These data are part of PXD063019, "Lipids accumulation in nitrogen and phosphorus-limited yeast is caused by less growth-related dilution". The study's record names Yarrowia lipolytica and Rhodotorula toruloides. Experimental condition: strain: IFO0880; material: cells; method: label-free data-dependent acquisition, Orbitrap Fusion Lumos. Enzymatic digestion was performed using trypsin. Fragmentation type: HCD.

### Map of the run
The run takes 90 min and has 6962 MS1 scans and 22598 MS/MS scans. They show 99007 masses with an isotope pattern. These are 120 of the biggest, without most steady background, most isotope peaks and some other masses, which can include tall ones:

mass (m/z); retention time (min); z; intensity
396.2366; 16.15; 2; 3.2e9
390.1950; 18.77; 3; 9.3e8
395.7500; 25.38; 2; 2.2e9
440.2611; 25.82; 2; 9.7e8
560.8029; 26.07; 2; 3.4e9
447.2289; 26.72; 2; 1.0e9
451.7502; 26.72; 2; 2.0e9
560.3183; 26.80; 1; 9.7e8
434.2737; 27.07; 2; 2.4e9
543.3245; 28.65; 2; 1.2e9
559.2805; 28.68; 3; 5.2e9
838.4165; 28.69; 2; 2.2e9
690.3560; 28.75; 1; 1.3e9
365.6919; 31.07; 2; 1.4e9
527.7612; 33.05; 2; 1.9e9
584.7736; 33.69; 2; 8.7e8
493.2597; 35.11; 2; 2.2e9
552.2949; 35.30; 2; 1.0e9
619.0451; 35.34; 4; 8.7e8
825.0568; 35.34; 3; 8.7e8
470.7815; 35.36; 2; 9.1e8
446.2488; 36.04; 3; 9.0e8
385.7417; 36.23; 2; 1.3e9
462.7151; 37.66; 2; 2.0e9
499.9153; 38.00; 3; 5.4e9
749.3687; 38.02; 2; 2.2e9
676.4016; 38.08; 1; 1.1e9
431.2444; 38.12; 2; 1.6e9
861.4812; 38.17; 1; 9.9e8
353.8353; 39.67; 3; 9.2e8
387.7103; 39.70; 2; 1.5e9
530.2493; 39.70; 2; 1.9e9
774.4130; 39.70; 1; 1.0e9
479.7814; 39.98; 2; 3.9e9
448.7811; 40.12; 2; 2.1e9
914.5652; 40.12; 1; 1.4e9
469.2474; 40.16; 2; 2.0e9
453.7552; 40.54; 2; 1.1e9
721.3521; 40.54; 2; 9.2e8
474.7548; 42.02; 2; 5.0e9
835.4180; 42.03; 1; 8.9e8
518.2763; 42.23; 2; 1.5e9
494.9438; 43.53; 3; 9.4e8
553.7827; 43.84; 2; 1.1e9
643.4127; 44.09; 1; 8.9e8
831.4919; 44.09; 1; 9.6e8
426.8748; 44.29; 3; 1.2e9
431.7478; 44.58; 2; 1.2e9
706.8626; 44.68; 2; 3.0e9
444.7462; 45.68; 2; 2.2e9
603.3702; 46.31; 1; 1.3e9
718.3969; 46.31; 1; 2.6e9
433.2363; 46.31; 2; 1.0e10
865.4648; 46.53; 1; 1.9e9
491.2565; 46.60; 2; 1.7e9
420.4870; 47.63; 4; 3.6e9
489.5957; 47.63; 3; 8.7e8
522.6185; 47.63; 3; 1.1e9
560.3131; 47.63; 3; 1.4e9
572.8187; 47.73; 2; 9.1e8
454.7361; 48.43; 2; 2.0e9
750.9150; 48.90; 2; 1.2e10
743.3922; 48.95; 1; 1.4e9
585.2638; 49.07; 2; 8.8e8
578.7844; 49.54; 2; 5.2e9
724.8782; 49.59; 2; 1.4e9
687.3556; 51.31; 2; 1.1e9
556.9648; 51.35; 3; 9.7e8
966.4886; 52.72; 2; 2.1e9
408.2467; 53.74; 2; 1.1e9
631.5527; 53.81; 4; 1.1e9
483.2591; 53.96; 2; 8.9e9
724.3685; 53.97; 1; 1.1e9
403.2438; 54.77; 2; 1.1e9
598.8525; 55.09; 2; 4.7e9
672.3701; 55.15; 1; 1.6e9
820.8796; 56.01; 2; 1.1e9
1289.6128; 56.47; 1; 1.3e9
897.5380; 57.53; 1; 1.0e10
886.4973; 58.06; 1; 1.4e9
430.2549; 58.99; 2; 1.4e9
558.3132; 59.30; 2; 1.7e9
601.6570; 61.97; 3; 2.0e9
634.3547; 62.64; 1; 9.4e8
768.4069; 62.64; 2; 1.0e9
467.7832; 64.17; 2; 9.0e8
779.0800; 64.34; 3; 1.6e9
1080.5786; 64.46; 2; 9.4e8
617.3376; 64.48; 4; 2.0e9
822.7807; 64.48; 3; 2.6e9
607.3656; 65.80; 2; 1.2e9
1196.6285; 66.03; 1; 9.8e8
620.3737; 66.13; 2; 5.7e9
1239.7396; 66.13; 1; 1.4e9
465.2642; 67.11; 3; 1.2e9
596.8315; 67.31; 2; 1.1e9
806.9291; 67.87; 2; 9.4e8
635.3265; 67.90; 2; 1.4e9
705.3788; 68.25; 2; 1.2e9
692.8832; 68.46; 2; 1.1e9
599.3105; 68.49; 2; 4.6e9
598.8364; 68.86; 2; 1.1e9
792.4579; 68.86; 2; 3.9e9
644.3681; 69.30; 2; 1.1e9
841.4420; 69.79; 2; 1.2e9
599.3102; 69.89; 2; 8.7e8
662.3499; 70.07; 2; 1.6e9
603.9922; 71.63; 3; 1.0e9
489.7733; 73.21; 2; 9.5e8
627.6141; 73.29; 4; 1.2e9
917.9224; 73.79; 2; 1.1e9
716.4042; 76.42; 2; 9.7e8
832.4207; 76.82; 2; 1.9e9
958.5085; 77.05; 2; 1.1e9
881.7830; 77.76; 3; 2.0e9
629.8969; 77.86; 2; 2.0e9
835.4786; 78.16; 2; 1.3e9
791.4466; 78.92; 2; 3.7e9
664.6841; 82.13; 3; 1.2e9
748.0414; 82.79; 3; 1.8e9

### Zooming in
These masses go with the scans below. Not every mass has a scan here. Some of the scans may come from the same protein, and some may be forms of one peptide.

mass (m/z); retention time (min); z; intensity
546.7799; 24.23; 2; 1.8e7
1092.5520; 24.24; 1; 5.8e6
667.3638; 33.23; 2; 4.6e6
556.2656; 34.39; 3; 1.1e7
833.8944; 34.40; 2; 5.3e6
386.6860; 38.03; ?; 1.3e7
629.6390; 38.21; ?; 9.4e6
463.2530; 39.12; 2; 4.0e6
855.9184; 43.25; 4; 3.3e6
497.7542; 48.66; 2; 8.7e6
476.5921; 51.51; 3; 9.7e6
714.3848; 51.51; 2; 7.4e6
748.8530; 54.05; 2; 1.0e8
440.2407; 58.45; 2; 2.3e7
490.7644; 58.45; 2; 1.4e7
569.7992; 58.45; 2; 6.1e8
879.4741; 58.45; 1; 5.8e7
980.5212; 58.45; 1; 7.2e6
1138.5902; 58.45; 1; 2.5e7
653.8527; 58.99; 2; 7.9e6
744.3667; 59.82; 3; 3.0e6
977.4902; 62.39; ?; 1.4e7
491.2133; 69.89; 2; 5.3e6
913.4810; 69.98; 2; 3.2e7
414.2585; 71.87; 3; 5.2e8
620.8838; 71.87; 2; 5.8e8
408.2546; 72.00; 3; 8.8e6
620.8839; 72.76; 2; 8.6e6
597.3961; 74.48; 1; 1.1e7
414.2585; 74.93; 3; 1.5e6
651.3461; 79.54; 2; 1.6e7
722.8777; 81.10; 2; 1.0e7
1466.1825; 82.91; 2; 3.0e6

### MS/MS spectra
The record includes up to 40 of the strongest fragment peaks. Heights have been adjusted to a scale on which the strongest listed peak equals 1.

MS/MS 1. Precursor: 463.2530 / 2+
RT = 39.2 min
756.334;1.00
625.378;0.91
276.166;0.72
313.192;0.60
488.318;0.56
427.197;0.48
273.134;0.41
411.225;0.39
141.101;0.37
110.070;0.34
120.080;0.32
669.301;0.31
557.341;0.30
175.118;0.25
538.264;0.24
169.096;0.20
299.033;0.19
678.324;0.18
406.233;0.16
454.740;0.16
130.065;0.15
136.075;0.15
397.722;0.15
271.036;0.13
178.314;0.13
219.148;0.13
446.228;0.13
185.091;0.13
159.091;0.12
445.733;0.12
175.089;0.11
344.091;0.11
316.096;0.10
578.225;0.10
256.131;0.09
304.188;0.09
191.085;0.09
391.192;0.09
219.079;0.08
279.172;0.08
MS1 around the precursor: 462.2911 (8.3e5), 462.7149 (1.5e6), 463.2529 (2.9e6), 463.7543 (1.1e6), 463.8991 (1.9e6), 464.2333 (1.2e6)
Interpreted peaks: 110.07: imm H | 159.09: imm W | 175.12: y1 | 273.13: a2 | 304.19: y5-H2O^2 | 313.19: y5^2 | 397.72: y6-NH3^2 | 406.23: y6^2 | 454.74: precursor-NH3^2 | 488.32: y4 | 625.38: y5
Best match: NWHSILR
ID confidence: 70%
From: BY PROTMAP: gi|472586460|gb|EMS23988.1| ubiquitin-conjugating enzyme E2 Q [Rhodosporidium toruloides NP11] gi|647397451|emb|CDR40455.1| RHTO0S05e03730g1_1 [Rhodosporidium toruloides] (FGENESH: predicted gene_6.390, A0A0K3CGA7), if the peptide is right
Further peaks fit a co-eluting peptide: APSMFDTR [z=2] - 169.10: b2 | 256.13: b3 | 276.17: y2 | 391.19: y3 | 538.26: y4 | 669.30: y5 | 756.33: y6

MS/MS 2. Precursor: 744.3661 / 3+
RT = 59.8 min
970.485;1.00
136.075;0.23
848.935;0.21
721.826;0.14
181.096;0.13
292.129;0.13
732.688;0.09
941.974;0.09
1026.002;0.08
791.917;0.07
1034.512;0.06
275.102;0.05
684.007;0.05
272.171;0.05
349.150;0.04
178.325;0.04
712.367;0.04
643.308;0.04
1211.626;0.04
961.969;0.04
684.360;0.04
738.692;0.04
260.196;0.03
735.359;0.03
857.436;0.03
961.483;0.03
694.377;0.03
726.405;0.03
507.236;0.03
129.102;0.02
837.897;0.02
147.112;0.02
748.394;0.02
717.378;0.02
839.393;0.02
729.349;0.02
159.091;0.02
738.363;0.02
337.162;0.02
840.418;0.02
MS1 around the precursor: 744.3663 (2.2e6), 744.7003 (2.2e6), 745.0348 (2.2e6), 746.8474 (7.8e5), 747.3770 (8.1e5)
Interpreted peaks: 129.10: y1-H2O | 136.08: imm Y | 147.11: y1 | 159.09: imm W | 260.20: y2 | 275.10: b2-NH3 | 292.13: b2 | 349.15: b3 | 694.38: y6 | 738.36: precursor-H2O^3 | 738.69: precursor-NH3^3 | 748.39: y13^2 | 791.92: y14^2 | 840.42: y7-NH3 | 848.94: y15^2 | 857.44: y7 | 941.97: y16^2 | 961.48: y17-H2O^2 | 961.97: y17-NH3^2 | 970.49: y17^2 | 1026.00: y18-NH3^2 | 1034.51: y18^2 | 1211.63: y11
Best match: YQGWNSQRPGTVYFASELK
ID confidence: 99%
From: asparagine synthase (glutamine-hydrolyzing) (AAT19DRAFT_15137, A0A2T0A6F3)

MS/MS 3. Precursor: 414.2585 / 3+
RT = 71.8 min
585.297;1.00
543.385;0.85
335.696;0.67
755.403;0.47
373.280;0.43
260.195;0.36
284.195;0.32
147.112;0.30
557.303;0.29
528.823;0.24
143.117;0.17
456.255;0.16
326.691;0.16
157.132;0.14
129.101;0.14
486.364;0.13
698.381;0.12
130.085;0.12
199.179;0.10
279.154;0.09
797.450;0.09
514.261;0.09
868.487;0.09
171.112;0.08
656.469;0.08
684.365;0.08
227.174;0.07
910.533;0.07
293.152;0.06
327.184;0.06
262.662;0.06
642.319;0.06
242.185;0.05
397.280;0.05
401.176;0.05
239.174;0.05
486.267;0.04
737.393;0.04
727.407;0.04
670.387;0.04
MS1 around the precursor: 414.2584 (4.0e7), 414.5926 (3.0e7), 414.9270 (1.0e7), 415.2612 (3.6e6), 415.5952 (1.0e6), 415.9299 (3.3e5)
Interpreted peaks: 129.10: y1-H2O | 130.09: y1-NH3 | 143.12: internal LG-CO | 147.11: y1 | 157.13: a2 | 171.11: internal LG | 199.18: internal IL-CO | 227.17: internal IL | 242.19: y2-H2O | 260.20: y2 | 284.20: internal LGI | 293.15: b5^2 | 373.28: y3 | 397.28: internal LGIL | 401.18: internal RDE | 456.26: b4 | 486.36: y4 | 514.26: internal LRDE | 528.82: y9^2 | 543.39: y5 | 557.30: a5 | 585.30: b5 | 656.47: y6 | 670.39: a6 | 698.38: b6 | 727.41: a7 | 737.39: b7-H2O | 755.40: b7 | 868.49: b8
Best match: ALRDELGILLK
ID confidence: 99%
From: Cytochrome c oxidase subunit 6, mitochondrial (RHTO0S_19e02300g, A0A061BFE8)

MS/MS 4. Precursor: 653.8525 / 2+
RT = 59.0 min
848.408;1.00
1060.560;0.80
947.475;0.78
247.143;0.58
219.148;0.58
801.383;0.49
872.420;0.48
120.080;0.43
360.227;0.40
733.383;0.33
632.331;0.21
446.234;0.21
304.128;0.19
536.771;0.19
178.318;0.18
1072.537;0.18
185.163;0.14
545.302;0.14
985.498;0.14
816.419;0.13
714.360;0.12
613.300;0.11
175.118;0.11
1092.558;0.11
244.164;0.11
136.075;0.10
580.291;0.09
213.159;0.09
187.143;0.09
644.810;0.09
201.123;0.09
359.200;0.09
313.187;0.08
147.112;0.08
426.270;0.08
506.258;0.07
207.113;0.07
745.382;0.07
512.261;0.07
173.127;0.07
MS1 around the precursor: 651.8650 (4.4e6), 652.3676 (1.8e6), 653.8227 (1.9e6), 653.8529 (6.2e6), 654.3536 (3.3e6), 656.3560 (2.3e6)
Interpreted peaks: 120.08: imm F | 175.12: y1 | 185.16: internal VL-CO | 213.16: internal VL | 219.15: a2 | 247.14: b2 | 359.20: y3 | 360.23: b3 | 446.23: y4 | 545.30: y5 | 632.33: y6 | 733.38: y7 | 848.41: y8 | 947.48: y9 | 1060.56: y10
Best match: FVLVDTSVSPSR
ID confidence: 99%
From: asparagine synthase (glutamine-hydrolyzing) (AAT19DRAFT_15137, A0A2T0A6F3)

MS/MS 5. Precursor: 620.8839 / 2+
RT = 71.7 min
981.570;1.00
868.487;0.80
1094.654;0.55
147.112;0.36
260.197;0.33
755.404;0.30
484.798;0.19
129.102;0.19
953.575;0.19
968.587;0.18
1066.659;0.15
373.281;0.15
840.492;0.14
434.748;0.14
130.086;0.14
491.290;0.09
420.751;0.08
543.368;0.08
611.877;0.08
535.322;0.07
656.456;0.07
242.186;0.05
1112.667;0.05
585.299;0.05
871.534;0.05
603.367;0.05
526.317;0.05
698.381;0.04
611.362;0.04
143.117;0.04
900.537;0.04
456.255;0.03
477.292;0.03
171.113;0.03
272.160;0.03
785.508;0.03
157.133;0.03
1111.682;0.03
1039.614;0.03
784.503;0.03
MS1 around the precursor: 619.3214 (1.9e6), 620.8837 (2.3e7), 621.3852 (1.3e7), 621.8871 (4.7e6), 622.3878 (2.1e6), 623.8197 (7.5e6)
Same neutral mass as scan 3, at another charge and at about the same time. Recurring here: that scan's b4, b5, b6, b7, b8, y1, y2 and y3.
Interpreted peaks: 129.10: y1-H2O | 130.09: y1-NH3 | 147.11: y1 | 157.13: a2 | 242.19: y2-H2O | 260.20: y2 | 373.28: y3 | 434.75: b8^2 | 456.26: b4 | 491.29: b9^2 | 585.30: b5 | 611.88: precursor-H2O^2 | 698.38: b6 | 755.40: b7 | 785.51: y7 | 840.49: a8 | 868.49: b8 | 900.54: y8 | 953.58: a9 | 981.57: b9 | 1039.61: y9-NH3 | 1066.66: a10 | 1094.65: b10
Best match: ALRDELGILLK
ID confidence: 99%
From: Cytochrome c oxidase subunit 6, mitochondrial (RHTO0S_19e02300g, A0A061BFE8)
Further peaks fit a co-eluting peptide: GLTPSQIGVVLR [z=2] - 171.11: b2 | 272.16: b3 | 784.50: y7 | 871.53: y8 | 968.59: y9

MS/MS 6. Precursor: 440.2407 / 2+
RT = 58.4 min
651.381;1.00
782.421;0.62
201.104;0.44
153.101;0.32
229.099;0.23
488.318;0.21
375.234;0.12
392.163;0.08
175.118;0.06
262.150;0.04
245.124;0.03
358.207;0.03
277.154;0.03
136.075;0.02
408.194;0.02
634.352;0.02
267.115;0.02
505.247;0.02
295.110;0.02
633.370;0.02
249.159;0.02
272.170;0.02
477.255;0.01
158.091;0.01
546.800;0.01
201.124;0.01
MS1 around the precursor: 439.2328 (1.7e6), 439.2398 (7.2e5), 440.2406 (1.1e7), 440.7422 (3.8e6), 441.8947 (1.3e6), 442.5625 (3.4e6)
Interpreted peaks: 136.08: imm Y | 158.09: y1-NH3 | 175.12: y1 | 201.10: a2 | 201.12: internal LS | 229.10: b2 | 245.12: y2-NH3 | 249.16: internal YL-CO | 262.15: y2 | 267.12: internal MY-CO | 277.15: internal YL | 295.11: internal MY | 358.21: y3-NH3 | 375.23: y3 | 392.16: b3 | 408.19: internal MYL | 477.26: a4 | 488.32: y4 | 505.25: b4 | 633.37: y5-H2O | 634.35: y5-NH3 | 651.38: y5 | 782.42: y6
Best match: PMYLLSR
ID confidence: 99%
From: asparagine synthase (glutamine-hydrolyzing) (AAT19DRAFT_15137, A0A2T0A6F3)

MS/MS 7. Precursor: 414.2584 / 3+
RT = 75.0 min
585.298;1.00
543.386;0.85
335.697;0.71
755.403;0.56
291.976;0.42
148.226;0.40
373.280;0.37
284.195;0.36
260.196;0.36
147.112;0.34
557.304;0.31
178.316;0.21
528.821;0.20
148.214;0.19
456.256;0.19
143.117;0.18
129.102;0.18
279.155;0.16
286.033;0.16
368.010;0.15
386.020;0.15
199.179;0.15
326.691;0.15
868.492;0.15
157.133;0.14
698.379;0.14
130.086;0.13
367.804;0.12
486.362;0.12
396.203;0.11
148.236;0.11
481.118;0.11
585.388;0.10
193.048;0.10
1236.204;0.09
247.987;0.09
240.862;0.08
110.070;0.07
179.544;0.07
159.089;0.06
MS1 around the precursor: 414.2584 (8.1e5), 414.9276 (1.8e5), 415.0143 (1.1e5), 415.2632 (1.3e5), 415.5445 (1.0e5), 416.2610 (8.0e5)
Same neutral mass as scan 5, at another charge, but 3 min later. Shared peaks include that scan's b4, b5, b6, b7, b8, y1, y2 and y3.
Interpreted peaks: 129.10: y1-H2O | 130.09: y1-NH3 | 147.11: y1 | 157.13: a2 | 260.20: y2 | 284.20: internal LGI | 373.28: y3 | 456.26: b4 | 486.36: y4 | 528.82: y9^2 | 543.39: y5 | 557.30: a5 | 585.30: b5 | 698.38: b6 | 755.40: b7 | 868.49: b8
Best match: ALRDELGILLK
ID confidence: 99%
From: Cytochrome c oxidase subunit 6, mitochondrial (RHTO0S_19e02300g, A0A061BFE8)

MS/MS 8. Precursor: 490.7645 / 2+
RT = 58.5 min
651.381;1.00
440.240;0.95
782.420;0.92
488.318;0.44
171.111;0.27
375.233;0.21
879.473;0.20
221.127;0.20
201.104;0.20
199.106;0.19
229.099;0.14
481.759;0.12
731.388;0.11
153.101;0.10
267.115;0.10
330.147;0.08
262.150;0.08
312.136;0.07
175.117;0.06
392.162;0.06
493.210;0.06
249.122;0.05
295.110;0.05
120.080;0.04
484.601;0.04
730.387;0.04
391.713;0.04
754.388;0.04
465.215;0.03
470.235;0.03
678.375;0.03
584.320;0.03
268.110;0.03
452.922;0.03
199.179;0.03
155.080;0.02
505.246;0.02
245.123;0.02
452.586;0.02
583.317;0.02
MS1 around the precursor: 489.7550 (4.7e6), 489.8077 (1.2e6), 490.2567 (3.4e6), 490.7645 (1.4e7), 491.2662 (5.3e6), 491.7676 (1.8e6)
Compared with scan 6, this peptide measures about 101.05 Da heavier. The two peak together, so the shorter may have broken off the longer in the ion source. Shared peaks include scan 6's y1, y2, y3, y4, y5 and y6. Shifted by that mass: that scan's b2 to 330.15 (b3 here), b3 to 493.21 (b4 here).
Interpreted peaks: 171.11: a2 | 175.12: y1 | 199.11: b2 | 201.10: internal PM-CO | 229.10: internal PM | 245.12: y2-NH3 | 262.15: y2 | 267.12: internal MY-CO | 295.11: internal MY | 312.14: b3-H2O | 330.15: b3 | 375.23: y3 | 391.71: y6^2 | 392.16: internal PMY | 440.24: y7^2 | 465.22: a4 | 481.76: precursor-H2O^2 | 488.32: y4 | 493.21: b4 | 505.25: internal PMYL | 651.38: y5 | 782.42: y6 | 879.47: y7
Best match: TPMYLLSR
ID confidence: 99%
From: asparagine synthase (glutamine-hydrolyzing) (AAT19DRAFT_15137, A0A2T0A6F3)

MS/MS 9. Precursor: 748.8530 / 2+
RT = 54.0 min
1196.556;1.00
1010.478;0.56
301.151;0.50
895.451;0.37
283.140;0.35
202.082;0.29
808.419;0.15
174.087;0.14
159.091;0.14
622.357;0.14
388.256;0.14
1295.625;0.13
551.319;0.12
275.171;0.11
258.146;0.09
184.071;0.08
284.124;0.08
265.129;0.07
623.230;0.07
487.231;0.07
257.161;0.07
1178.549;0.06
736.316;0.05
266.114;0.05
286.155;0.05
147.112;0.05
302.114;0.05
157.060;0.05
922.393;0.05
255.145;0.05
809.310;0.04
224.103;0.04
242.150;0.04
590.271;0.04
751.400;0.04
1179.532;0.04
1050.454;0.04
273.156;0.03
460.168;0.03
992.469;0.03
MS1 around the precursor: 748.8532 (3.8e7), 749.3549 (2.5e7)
Interpreted peaks: 147.11: y1 | 159.09: imm W | 174.09: a2 | 184.07: b2-H2O | 202.08: b2 | 242.15: internal IQ | 257.16: y2-H2O | 258.15: y2-NH3 | 273.16: a3 | 275.17: y2 | 283.14: b3-H2O | 284.12: b3-NH3 | 286.16: internal VW | 301.15: b3 | 302.11: internal WD | 388.26: y3 | 487.23: b4 | 551.32: y4 | 590.27: y10-NH3^2 | 622.36: y5 | 751.40: y6 | 808.42: y7 | 895.45: y8 | 992.47: y9-H2O | 1010.48: y9 | 1178.55: y10-H2O | 1179.53: y10-NH3 | 1196.56: y10 | 1295.63: y11
Best match: NSVWDSGEAYIQK
ID confidence: 99%
From: RNA helicase (Rt10032_c01g0117, A0A511K6Y0)

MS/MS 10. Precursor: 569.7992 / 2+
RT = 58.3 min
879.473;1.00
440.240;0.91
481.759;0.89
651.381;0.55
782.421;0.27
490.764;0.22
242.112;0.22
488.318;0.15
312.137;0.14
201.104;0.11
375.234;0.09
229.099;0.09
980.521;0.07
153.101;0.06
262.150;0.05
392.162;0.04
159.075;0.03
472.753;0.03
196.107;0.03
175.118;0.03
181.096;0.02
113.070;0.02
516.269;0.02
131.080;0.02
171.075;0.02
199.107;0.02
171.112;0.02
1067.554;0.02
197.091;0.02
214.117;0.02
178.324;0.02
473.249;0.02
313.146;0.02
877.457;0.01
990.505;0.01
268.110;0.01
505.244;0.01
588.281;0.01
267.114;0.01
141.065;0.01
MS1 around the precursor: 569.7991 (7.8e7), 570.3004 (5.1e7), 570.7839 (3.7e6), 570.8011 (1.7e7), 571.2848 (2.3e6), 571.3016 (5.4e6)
Relative to scan 8, the neutral mass is about 158.07 Da heavier. The two peak together, so the shorter may have broken off the longer in the ion source. The peaks in common include scan 8's y1, y2, y3, y4, y5, y6, y7 and y7^2.
Interpreted peaks: 131.08: a2 | 141.07: b2-H2O | 159.08: b2 | 171.11: internal TP-CO | 175.12: y1 | 181.10: internal TP-H2O | 199.11: internal TP | 201.10: internal PM-CO | 229.10: internal PM | 242.11: b3-H2O | 262.15: y2 | 375.23: y3 | 392.16: internal PMY | 440.24: y7^2 | 481.76: y8-H2O^2 | 488.32: y4 | 490.76: y8^2 | 505.24: internal PMYL | 651.38: y5 | 782.42: y6 | 879.47: y7 | 980.52: y8 | 1067.55: y9
Best match: ASTPMYLLSR
ID confidence: 99%
From: asparagine synthase (glutamine-hydrolyzing) (AAT19DRAFT_15137, A0A2T0A6F3)

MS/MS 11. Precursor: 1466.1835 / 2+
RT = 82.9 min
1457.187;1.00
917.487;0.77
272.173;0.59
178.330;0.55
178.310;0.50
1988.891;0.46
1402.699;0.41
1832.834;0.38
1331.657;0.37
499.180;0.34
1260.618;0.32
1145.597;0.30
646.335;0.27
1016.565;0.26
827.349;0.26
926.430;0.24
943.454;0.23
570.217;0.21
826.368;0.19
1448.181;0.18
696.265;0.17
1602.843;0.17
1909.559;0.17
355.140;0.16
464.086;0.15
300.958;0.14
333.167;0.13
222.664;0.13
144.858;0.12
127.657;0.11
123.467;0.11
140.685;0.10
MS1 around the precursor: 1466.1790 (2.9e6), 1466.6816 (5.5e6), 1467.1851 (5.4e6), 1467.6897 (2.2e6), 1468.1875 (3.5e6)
Interpreted peaks: 272.17: y2 | 499.18: b6-NH3 | 570.22: b7-NH3 | 646.34: y5 | 826.37: b10-H2O | 827.35: b10-NH3 | 917.49: y8 | 926.43: b11-NH3 | 943.45: b11 | 1016.57: y9 | 1145.60: y10 | 1260.62: y11 | 1331.66: y12 | 1402.70: y13 | 1457.19: precursor-H2O^2 | 1832.83: y17 | 1988.89: y19
Best match: QGSAGDASGLVGVDDEAAADEVGTLTSWPR
ID confidence: 90%
From: asparagine synthase (glutamine-hydrolyzing) (AAT19DRAFT_15137, A0A2T0A6F3)

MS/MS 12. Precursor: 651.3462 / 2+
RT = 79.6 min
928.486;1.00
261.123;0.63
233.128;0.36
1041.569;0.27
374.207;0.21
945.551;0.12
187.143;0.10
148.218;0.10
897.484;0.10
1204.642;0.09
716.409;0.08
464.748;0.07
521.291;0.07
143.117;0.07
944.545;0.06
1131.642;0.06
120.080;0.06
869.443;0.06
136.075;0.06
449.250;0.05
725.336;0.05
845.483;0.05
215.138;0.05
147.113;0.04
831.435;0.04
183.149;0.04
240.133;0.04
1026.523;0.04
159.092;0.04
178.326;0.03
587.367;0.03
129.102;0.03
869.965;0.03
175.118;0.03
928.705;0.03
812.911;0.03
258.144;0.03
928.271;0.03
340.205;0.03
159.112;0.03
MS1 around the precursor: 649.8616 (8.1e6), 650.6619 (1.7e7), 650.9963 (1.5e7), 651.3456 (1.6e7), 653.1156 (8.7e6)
Interpreted peaks: 136.08: imm Y | 159.09: imm W | 175.12: y1 | 233.13: a2 | 261.12: b2 | 374.21: b3 | 464.75: y7^2 | 521.29: y8^2 | 587.37: y4 | 716.41: y5 | 831.44: y6 | 928.49: y7 | 1041.57: y8 | 1204.64: y9
Best match: PYLPDEILWR
ID confidence: 99%
From: asparagine synthase (glutamine-hydrolyzing) (AAT19DRAFT_15137, A0A2T0A6F3)

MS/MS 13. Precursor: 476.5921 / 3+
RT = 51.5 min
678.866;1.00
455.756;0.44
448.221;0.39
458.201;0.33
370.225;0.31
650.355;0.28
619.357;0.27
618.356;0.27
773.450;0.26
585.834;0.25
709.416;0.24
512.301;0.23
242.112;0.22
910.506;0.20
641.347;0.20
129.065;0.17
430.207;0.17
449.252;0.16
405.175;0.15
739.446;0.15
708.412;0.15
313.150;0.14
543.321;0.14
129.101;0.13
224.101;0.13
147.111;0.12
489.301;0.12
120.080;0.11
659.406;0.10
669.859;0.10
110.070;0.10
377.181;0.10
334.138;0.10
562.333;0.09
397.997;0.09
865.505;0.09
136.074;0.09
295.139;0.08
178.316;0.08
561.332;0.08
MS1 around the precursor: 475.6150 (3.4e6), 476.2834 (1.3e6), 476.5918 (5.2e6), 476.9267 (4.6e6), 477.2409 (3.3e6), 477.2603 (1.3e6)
Interpreted peaks: 110.07: imm H | 120.08: imm F | 129.07: b2 | 129.10: y1-H2O | 147.11: y1 | 334.14: internal GEF | 377.18: a4 | 405.18: b4 | 455.76: y8^2 | 489.30: y4 | 512.30: y9^2 | 585.83: y10^2 | 641.35: y11-H2O^2 | 650.36: y11^2 | 659.41: y6 | 669.86: y12-H2O^2 | 678.87: y12^2 | 773.45: y7 | 910.51: y8
Best match: AGEFLHNAVQTLK
ID confidence: 99%
From: a variant or close relative of vesicle-fusing ATPase (Rt10032_c07g3090, A0A511KFC3)

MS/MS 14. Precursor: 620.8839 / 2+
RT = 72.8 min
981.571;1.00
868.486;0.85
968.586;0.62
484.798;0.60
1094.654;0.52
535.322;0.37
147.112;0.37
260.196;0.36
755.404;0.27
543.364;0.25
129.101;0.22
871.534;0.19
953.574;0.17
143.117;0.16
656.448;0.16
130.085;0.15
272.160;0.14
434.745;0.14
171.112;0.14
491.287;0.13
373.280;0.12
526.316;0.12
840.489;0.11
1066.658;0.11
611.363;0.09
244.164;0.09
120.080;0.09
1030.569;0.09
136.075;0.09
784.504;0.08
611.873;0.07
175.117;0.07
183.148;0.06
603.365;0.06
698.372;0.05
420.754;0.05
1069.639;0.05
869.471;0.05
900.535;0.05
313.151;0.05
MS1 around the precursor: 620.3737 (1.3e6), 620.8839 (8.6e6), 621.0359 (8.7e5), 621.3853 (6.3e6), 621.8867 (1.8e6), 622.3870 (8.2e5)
The same precursor as scan 5. Shared peaks include scan 5's b8^2, b9, b9^2, b10, y1, y2, y3 and y8.
Interpreted peaks: 129.10: y1-H2O | 130.09: y1-NH3 | 143.12: internal LG-CO | 147.11: y1 | 171.11: internal LG | 260.20: y2 | 373.28: y3 | 434.75: b8^2 | 491.29: b9^2 | 611.87: precursor-H2O^2 | 698.37: b6 | 755.40: b7 | 840.49: a8 | 868.49: b8 | 900.54: y8 | 953.57: a9 | 981.57: b9 | 1066.66: a10 | 1094.65: b10
Best match: ALRDELGILLK
ID confidence: 99%
From: Cytochrome c oxidase subunit 6, mitochondrial (RHTO0S_19e02300g, A0A061BFE8)

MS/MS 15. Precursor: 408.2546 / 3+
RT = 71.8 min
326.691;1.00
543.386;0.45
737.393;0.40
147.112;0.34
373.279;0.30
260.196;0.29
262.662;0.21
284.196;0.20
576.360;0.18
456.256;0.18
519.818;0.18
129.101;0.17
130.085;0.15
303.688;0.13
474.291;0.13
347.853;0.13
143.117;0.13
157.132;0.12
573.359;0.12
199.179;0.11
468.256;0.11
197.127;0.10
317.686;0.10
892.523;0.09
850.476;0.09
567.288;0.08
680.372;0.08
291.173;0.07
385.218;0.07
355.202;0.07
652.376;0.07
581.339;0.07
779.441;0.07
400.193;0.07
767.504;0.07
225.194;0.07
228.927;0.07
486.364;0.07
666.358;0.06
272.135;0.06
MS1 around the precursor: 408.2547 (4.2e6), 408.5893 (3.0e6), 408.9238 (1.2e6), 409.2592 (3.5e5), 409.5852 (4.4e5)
Compared with scan 5, the neutral mass is about 18.01 Da lighter. The peaks in common include that scan's b4, y1, y2 and y3. Moved by the same mass: scan 5's b5 to 567.29, b6 to 680.37, b7 to 737.39, b8 to 850.48, y7 to 767.50.
Interpreted peaks: 129.10: y1-H2O | 130.09: y1-NH3 | 147.11: y1 | 157.13: a2 | 260.20: y2 | 272.14: internal RD | 284.20: internal LGI | 373.28: y3 | 385.22: internal LRD | 456.26: b4 | 486.36: y4 | 519.82: y9^2 | 543.39: y5 | 567.29: b5 | 576.36: y10^2 | 652.38: a6 | 680.37: b6 | 737.39: b7 | 767.50: y7 | 850.48: b8
Best match: ALRDE[-18.0106]LGILLK
ID confidence: 85%
Next best: ALRD[-18.0106]ELGILLK (5%)
Same sequence; the site is what is uncertain.
From: Cytochrome c oxidase subunit 6, mitochondrial (RHTO0S_19e02300g, A0A061BFE8)

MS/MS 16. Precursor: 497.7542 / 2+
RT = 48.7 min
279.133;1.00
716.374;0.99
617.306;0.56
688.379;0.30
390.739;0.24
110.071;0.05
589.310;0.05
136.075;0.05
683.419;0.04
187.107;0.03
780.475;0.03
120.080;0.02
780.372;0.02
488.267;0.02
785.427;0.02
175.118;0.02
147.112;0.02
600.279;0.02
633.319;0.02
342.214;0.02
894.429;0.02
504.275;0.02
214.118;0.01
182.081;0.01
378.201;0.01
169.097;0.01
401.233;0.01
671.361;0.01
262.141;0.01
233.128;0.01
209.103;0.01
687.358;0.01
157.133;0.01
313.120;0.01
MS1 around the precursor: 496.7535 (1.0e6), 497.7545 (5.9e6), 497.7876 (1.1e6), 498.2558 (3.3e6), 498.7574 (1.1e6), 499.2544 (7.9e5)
Interpreted peaks: 136.08: imm Y | 182.08: y1 | 279.13: y2 | 378.20: y3 | 401.23: b3 | 488.27: b4 | 589.31: a5 | 600.28: b5-NH3 | 617.31: b5 | 688.38: a6 | 716.37: b6
Best match: RLMSEVPY
ID confidence: 98%
From: asparagine synthase (glutamine-hydrolyzing) (AAT19DRAFT_15137, A0A2T0A6F3)

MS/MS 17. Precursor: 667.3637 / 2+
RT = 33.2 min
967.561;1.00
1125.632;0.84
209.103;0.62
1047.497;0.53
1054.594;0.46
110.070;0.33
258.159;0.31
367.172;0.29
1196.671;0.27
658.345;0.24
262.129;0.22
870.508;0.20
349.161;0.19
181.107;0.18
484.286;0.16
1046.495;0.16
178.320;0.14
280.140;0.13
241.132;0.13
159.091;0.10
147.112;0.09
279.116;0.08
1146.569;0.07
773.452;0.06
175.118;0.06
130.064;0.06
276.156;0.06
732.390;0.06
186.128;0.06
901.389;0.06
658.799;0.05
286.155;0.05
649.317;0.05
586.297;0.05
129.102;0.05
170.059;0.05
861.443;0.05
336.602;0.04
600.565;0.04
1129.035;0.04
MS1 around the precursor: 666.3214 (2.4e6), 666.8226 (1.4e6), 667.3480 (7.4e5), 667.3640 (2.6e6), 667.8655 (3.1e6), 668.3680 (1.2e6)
Interpreted peaks: 110.07: imm H | 175.12: y1 | 181.11: a2 | 209.10: b2 | 262.13: b3-H2O | 280.14: b3 | 349.16: b4-H2O | 367.17: b4 | 484.29: y9^2 | 773.45: y7 | 870.51: y8 | 967.56: y9 | 1054.59: y10 | 1125.63: y11 | 1196.67: y12
Best match: HAASPPPLSTTVR
ID confidence: 99%
From: vesicle-fusing ATPase (Rt10032_c07g3090, A0A511KFC3)

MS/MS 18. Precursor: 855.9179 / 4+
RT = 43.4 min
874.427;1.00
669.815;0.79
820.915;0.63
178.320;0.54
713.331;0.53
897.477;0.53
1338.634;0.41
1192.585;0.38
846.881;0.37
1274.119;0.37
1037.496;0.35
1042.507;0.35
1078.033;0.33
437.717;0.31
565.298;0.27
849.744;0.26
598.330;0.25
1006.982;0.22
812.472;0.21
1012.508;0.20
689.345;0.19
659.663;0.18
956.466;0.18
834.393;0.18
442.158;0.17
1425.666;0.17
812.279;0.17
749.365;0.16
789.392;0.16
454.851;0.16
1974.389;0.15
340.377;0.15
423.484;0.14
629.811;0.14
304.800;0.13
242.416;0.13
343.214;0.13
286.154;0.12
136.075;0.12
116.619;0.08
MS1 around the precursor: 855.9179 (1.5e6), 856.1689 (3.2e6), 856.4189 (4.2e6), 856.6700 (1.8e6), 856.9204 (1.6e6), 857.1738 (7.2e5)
Interpreted peaks: 136.08: imm Y | 437.72: y8^2 | 565.30: y5 | 820.92: b15^2 | 849.74: b24^3 | 874.43: y8 | 956.47: b18^2 | 1006.98: b19^2 | 1037.50: y9 | 1042.51: b20^2 | 1078.03: b21^2 | 1192.59: b23^2 | 1274.12: b24^2
Best match: TLDRPTTPTRPSDTTPSSTAATQYPPDPYSAK
ID confidence: 90%
From: dolichyl-phosphate-mannose--protein mannosyltransferase (FGENESH: predicted gene_1.351, A0A0K3C7N4)

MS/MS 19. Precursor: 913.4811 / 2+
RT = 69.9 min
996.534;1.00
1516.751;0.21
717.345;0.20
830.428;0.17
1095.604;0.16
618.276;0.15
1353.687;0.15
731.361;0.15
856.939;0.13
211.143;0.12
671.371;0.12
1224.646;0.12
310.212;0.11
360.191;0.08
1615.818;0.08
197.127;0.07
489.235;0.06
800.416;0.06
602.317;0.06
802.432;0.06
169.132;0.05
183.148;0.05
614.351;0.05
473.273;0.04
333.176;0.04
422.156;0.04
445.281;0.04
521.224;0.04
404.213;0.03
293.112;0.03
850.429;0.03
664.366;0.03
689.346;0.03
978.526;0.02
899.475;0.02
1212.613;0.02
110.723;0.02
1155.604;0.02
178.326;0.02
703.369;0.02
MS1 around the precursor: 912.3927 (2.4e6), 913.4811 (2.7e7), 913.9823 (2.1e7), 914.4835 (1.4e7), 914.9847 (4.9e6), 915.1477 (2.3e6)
Interpreted peaks: 169.13: internal PV-CO | 183.15: a2 | 197.13: internal PV | 211.14: b2 | 293.11: internal YE | 310.21: b3 | 333.18: y3 | 360.19: internal PVY | 404.21: y4 | 422.16: internal YEE | 445.28: a4 | 473.27: b4 | 489.24: internal PVYE | 521.22: internal VYEE | 602.32: b5 | 614.35: y6 | 618.28: internal PVYEE | 671.37: y7 | 703.37: a6 | 717.35: internal PVYEEV | 731.36: b6 | 800.42: y8 | 802.43: a7 | 830.43: b7 | 856.94: y16^2 | 899.48: y9 | 978.53: y10-H2O | 996.53: y10 | 1095.60: y11 | 1212.61: b11 | 1224.65: y12 | 1353.69: y13 | 1516.75: y14 | 1615.82: y15
Best match: IPVYEEVPVEGPLAGEK
ID confidence: 99%
From: FGENESH: predicted gene_6.475 protein (FGENESH: predicted gene_6.475, A0A0K3CGH3)

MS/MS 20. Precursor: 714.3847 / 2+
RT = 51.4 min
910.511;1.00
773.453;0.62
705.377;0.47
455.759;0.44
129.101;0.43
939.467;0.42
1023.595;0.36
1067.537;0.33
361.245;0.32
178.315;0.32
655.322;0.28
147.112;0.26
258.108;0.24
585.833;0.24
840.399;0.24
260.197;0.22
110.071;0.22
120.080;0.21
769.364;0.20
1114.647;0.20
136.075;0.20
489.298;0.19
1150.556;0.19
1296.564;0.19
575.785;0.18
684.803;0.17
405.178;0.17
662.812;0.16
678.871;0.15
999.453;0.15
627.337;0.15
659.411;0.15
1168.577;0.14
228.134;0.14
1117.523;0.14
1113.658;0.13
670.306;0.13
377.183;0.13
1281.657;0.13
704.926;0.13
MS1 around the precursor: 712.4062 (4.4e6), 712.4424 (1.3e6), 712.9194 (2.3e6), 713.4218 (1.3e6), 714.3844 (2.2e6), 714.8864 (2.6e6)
Same neutral mass as scan 13, in a different charge state and at about the same time. Shared peaks include that scan's y1, y4, y6, y7, y8, y8^2, y10^2 and y12^2.
Interpreted peaks: 110.07: imm H | 120.08: imm F | 129.10: y1-H2O | 147.11: y1 | 228.13: internal VQ | 258.11: b3 | 260.20: y2 | 361.25: y3 | 377.18: a4 | 405.18: b4 | 455.76: y8^2 | 489.30: y4 | 575.79: b11-H2O^2 | 585.83: y10^2 | 655.32: b6 | 659.41: y6 | 678.87: y12^2 | 705.38: precursor-H2O^2 | 769.36: b7 | 773.45: y7 | 840.40: b8 | 910.51: y8 | 939.47: b9 | 1023.60: y9 | 1067.54: b10 | 1150.56: b11-H2O | 1168.58: b11 | 1281.66: b12
Best match: AGEFLHNAVQTLK
ID confidence: 99%
From: a variant or close relative of vesicle-fusing ATPase (Rt10032_c07g3090, A0A511KFC3)

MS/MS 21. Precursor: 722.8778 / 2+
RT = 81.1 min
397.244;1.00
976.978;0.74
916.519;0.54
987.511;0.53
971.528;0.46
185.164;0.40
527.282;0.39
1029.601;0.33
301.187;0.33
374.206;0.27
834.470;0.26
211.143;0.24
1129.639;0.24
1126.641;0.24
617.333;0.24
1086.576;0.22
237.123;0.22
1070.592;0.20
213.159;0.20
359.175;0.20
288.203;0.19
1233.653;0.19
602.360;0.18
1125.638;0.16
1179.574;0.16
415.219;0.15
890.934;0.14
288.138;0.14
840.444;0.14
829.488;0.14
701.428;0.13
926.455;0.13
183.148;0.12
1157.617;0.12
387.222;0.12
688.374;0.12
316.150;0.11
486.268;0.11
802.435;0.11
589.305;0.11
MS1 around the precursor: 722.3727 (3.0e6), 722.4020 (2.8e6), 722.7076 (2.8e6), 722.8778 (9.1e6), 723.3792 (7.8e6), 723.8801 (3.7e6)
Interpreted peaks: 288.14: b3 | 301.19: y3 | 359.18: b4 | 527.28: y5 | 840.44: y8 | 987.51: y9 | 1086.58: y10 | 1157.62: y11
Best match: GVMAVFEALPEPGK
ID confidence: 90%
From: vesicle-fusing ATPase (Rt10032_c07g3090, A0A511KFC3)
Further peaks fit a co-eluting peptide: ISDVLSQVLTNVR [z=2] - 316.15: b3 | 415.22: b4 | 602.36: y5 | 701.43: y6 | 829.49: y7 | 916.52: y8 | 1029.60: y9

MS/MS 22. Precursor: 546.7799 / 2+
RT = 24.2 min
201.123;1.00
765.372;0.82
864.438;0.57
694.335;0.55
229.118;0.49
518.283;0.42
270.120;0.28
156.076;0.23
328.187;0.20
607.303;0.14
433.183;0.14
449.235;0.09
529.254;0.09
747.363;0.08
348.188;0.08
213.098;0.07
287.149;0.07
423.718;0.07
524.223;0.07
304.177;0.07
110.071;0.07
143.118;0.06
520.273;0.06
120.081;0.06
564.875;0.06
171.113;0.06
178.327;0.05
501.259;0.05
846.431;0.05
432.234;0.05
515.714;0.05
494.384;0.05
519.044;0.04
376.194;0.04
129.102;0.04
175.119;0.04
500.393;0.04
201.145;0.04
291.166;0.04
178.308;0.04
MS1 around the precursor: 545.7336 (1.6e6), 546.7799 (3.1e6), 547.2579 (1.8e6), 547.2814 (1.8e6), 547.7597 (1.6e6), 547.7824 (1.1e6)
Interpreted peaks: 129.10: y1-H2O | 143.12: internal VA-CO | 171.11: internal VA | 201.12: a2 | 229.12: b2 | 291.17: y3 | 328.19: b3 | 348.19: y4 | 423.72: y10-H2O^2 | 449.24: y5 | 520.27: y6 | 607.30: y7 | 694.34: y8 | 747.36: y9-H2O | 765.37: y9 | 846.43: y10-H2O | 864.44: y10
Best match: DIVASSATGSGK
ID confidence: 99%
From: RNA helicase (Rt10032_c01g0117, A0A511K6Y0)

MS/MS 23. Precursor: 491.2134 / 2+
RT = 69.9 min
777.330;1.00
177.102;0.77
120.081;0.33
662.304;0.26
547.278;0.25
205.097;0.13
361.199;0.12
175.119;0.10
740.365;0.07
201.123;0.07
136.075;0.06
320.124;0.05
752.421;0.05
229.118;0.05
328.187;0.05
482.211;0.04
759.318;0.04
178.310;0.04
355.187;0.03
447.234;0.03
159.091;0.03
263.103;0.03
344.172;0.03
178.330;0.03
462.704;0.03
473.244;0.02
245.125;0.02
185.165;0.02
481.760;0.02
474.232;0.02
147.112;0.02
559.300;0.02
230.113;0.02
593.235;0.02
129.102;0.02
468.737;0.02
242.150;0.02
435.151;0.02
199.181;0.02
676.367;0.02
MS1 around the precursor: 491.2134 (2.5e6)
Interpreted peaks: 120.08: imm F | 159.09: imm W | 175.12: y1 | 177.10: a2 | 205.10: b2 | 263.10: internal FD | 320.12: b3 | 344.17: y2-NH3 | 361.20: y2 | 435.15: b4 | 462.70: y6^2 | 482.21: precursor-H2O^2 | 547.28: y3 | 662.30: y4 | 759.32: y5-H2O | 777.33: y5
Best match: GFDDWWR
ID confidence: 99%
From: Glycosyltransferase family 90 protein (AAT19DRAFT_10214, A0A2T0A023)

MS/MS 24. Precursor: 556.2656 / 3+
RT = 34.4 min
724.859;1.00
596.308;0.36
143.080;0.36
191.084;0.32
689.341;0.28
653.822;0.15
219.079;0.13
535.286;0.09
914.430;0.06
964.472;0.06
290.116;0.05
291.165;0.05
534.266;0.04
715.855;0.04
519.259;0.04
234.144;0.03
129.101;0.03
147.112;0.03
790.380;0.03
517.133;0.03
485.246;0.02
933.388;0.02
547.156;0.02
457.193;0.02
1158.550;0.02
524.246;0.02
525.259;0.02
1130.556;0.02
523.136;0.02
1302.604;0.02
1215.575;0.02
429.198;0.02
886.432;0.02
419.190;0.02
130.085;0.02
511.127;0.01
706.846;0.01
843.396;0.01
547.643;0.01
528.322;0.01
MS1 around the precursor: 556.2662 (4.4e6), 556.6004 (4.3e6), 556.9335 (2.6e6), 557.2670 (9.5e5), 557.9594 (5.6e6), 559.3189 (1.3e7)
Interpreted peaks: 129.10: y1-H2O | 130.09: y1-NH3 | 143.08: internal AA | 147.11: y1 | 191.08: a2 | 219.08: b2 | 234.14: y2 | 290.12: b3 | 291.17: y3 | 535.29: y5 | 596.31: y12^2 | 653.82: y13^2 | 689.34: y14^2 | 715.86: y15-H2O^2 | 724.86: y15^2 | 790.38: y16^2 | 964.47: y10
Best match: SMAADARPSGSTPFGSK
ID confidence: 99%
From: vesicle-fusing ATPase (Rt10032_c07g3090, A0A511KFC3)

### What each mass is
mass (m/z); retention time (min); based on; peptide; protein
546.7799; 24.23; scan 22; DIVASSATGSGK; RNA helicase (A0A511K6Y0)
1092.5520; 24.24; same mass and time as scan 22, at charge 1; DIVASSATGSGK; RNA helicase (A0A511K6Y0)
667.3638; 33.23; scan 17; HAASPPPLSTTVR; vesicle-fusing ATPase (A0A511KFC3)
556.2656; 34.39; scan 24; SMAADARPSGSTPFGSK; vesicle-fusing ATPase (A0A511KFC3)
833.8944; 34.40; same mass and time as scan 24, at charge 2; SMAADARPSGSTPFGSK; vesicle-fusing ATPase (A0A511KFC3)
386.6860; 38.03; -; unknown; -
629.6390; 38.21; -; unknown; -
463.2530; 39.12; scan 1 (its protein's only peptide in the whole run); NWHSILR (uncertain); BY PROTMAP: gi|472586460|gb|EMS23988.1| ubiquitin-conjugating enzyme E2 Q [Rhodosporidium toruloides NP11] gi|647397451|emb|CDR40455.1| RHTO0S05e03730g1_1 [Rhodosporidium toruloides] (A0A0K3CGA7), if the peptide is right (rests on one peptide)
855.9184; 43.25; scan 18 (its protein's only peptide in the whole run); TLDRPTTPTRPSDTTPSSTAATQYPPDPYSAK; dolichyl-phosphate-mannose--protein mannosyltransferase (A0A0K3C7N4) (rests on one peptide)
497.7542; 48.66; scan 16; RLMSEVPY; asparagine synthase (glutamine-hydrolyzing) (A0A2T0A6F3)
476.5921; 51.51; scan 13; AGEFLHNAVQTLK; a variant or close relative of vesicle-fusing ATPase (A0A511KFC3)
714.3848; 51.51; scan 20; AGEFLHNAVQTLK; a variant or close relative of vesicle-fusing ATPase (A0A511KFC3)
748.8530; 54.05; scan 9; NSVWDSGEAYIQK; RNA helicase (A0A511K6Y0)
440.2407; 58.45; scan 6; PMYLLSR; asparagine synthase (glutamine-hydrolyzing) (A0A2T0A6F3)
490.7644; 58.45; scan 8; TPMYLLSR; asparagine synthase (glutamine-hydrolyzing) (A0A2T0A6F3)
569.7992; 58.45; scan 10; ASTPMYLLSR; asparagine synthase (glutamine-hydrolyzing) (A0A2T0A6F3)
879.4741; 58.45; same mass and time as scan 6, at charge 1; PMYLLSR; asparagine synthase (glutamine-hydrolyzing) (A0A2T0A6F3)
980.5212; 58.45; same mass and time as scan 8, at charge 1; TPMYLLSR; asparagine synthase (glutamine-hydrolyzing) (A0A2T0A6F3)
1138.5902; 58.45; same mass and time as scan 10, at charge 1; ASTPMYLLSR; asparagine synthase (glutamine-hydrolyzing) (A0A2T0A6F3)
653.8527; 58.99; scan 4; FVLVDTSVSPSR; asparagine synthase (glutamine-hydrolyzing) (A0A2T0A6F3)
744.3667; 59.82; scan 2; YQGWNSQRPGTVYFASELK; asparagine synthase (glutamine-hydrolyzing) (A0A2T0A6F3)
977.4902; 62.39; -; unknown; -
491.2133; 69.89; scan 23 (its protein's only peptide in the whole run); GFDDWWR; Glycosyltransferase family 90 protein (A0A2T0A023) (rests on one peptide)
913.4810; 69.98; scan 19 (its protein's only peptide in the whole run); IPVYEEVPVEGPLAGEK; FGENESH: predicted gene_6.475 protein (A0A0K3CGH3) (rests on one peptide)
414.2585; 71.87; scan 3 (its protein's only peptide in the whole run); ALRDELGILLK; Cytochrome c oxidase subunit 6, mitochondrial (A0A061BFE8) (rests on one peptide)
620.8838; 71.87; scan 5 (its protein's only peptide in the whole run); ALRDELGILLK; Cytochrome c oxidase subunit 6, mitochondrial (A0A061BFE8) (rests on one peptide)
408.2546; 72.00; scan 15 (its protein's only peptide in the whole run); ALRDE[-18.0106]LGILLK (site uncertain); Cytochrome c oxidase subunit 6, mitochondrial (A0A061BFE8) (rests on one peptide)
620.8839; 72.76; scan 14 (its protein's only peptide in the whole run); ALRDELGILLK; Cytochrome c oxidase subunit 6, mitochondrial (A0A061BFE8) (rests on one peptide)
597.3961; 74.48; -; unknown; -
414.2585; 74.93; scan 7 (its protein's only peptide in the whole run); ALRDELGILLK; Cytochrome c oxidase subunit 6, mitochondrial (A0A061BFE8) (rests on one peptide)
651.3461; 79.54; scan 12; PYLPDEILWR; asparagine synthase (glutamine-hydrolyzing) (A0A2T0A6F3)
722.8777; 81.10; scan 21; GVMAVFEALPEPGK; vesicle-fusing ATPase (A0A511KFC3)
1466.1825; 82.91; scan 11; QGSAGDASGLVGVDDEAAADEVGTLTSWPR; asparagine synthase (glutamine-hydrolyzing) (A0A2T0A6F3)

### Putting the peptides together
- Scans 2, 4, 6, 8, 10, 11, 12 and 16: 8 peptides of asparagine synthase (glutamine-hydrolyzing) (AAT19DRAFT_15137, A0A2T0A6F3). These scans cover residues 125-136, 150-168, 232-239, 276-305, 364-373 and 495-504 of its 605 residues.
- Scans 9 and 22: 2 peptides of RNA helicase (Rt10032_c01g0117, A0A511K6Y0). These scans cover residues 109-121 and 364-375 of its 1092 residues.
- Scans 13, 17, 20, 21 and 24: 4 peptides of vesicle-fusing ATPase (Rt10032_c07g3090, A0A511KFC3) or of its close relatives.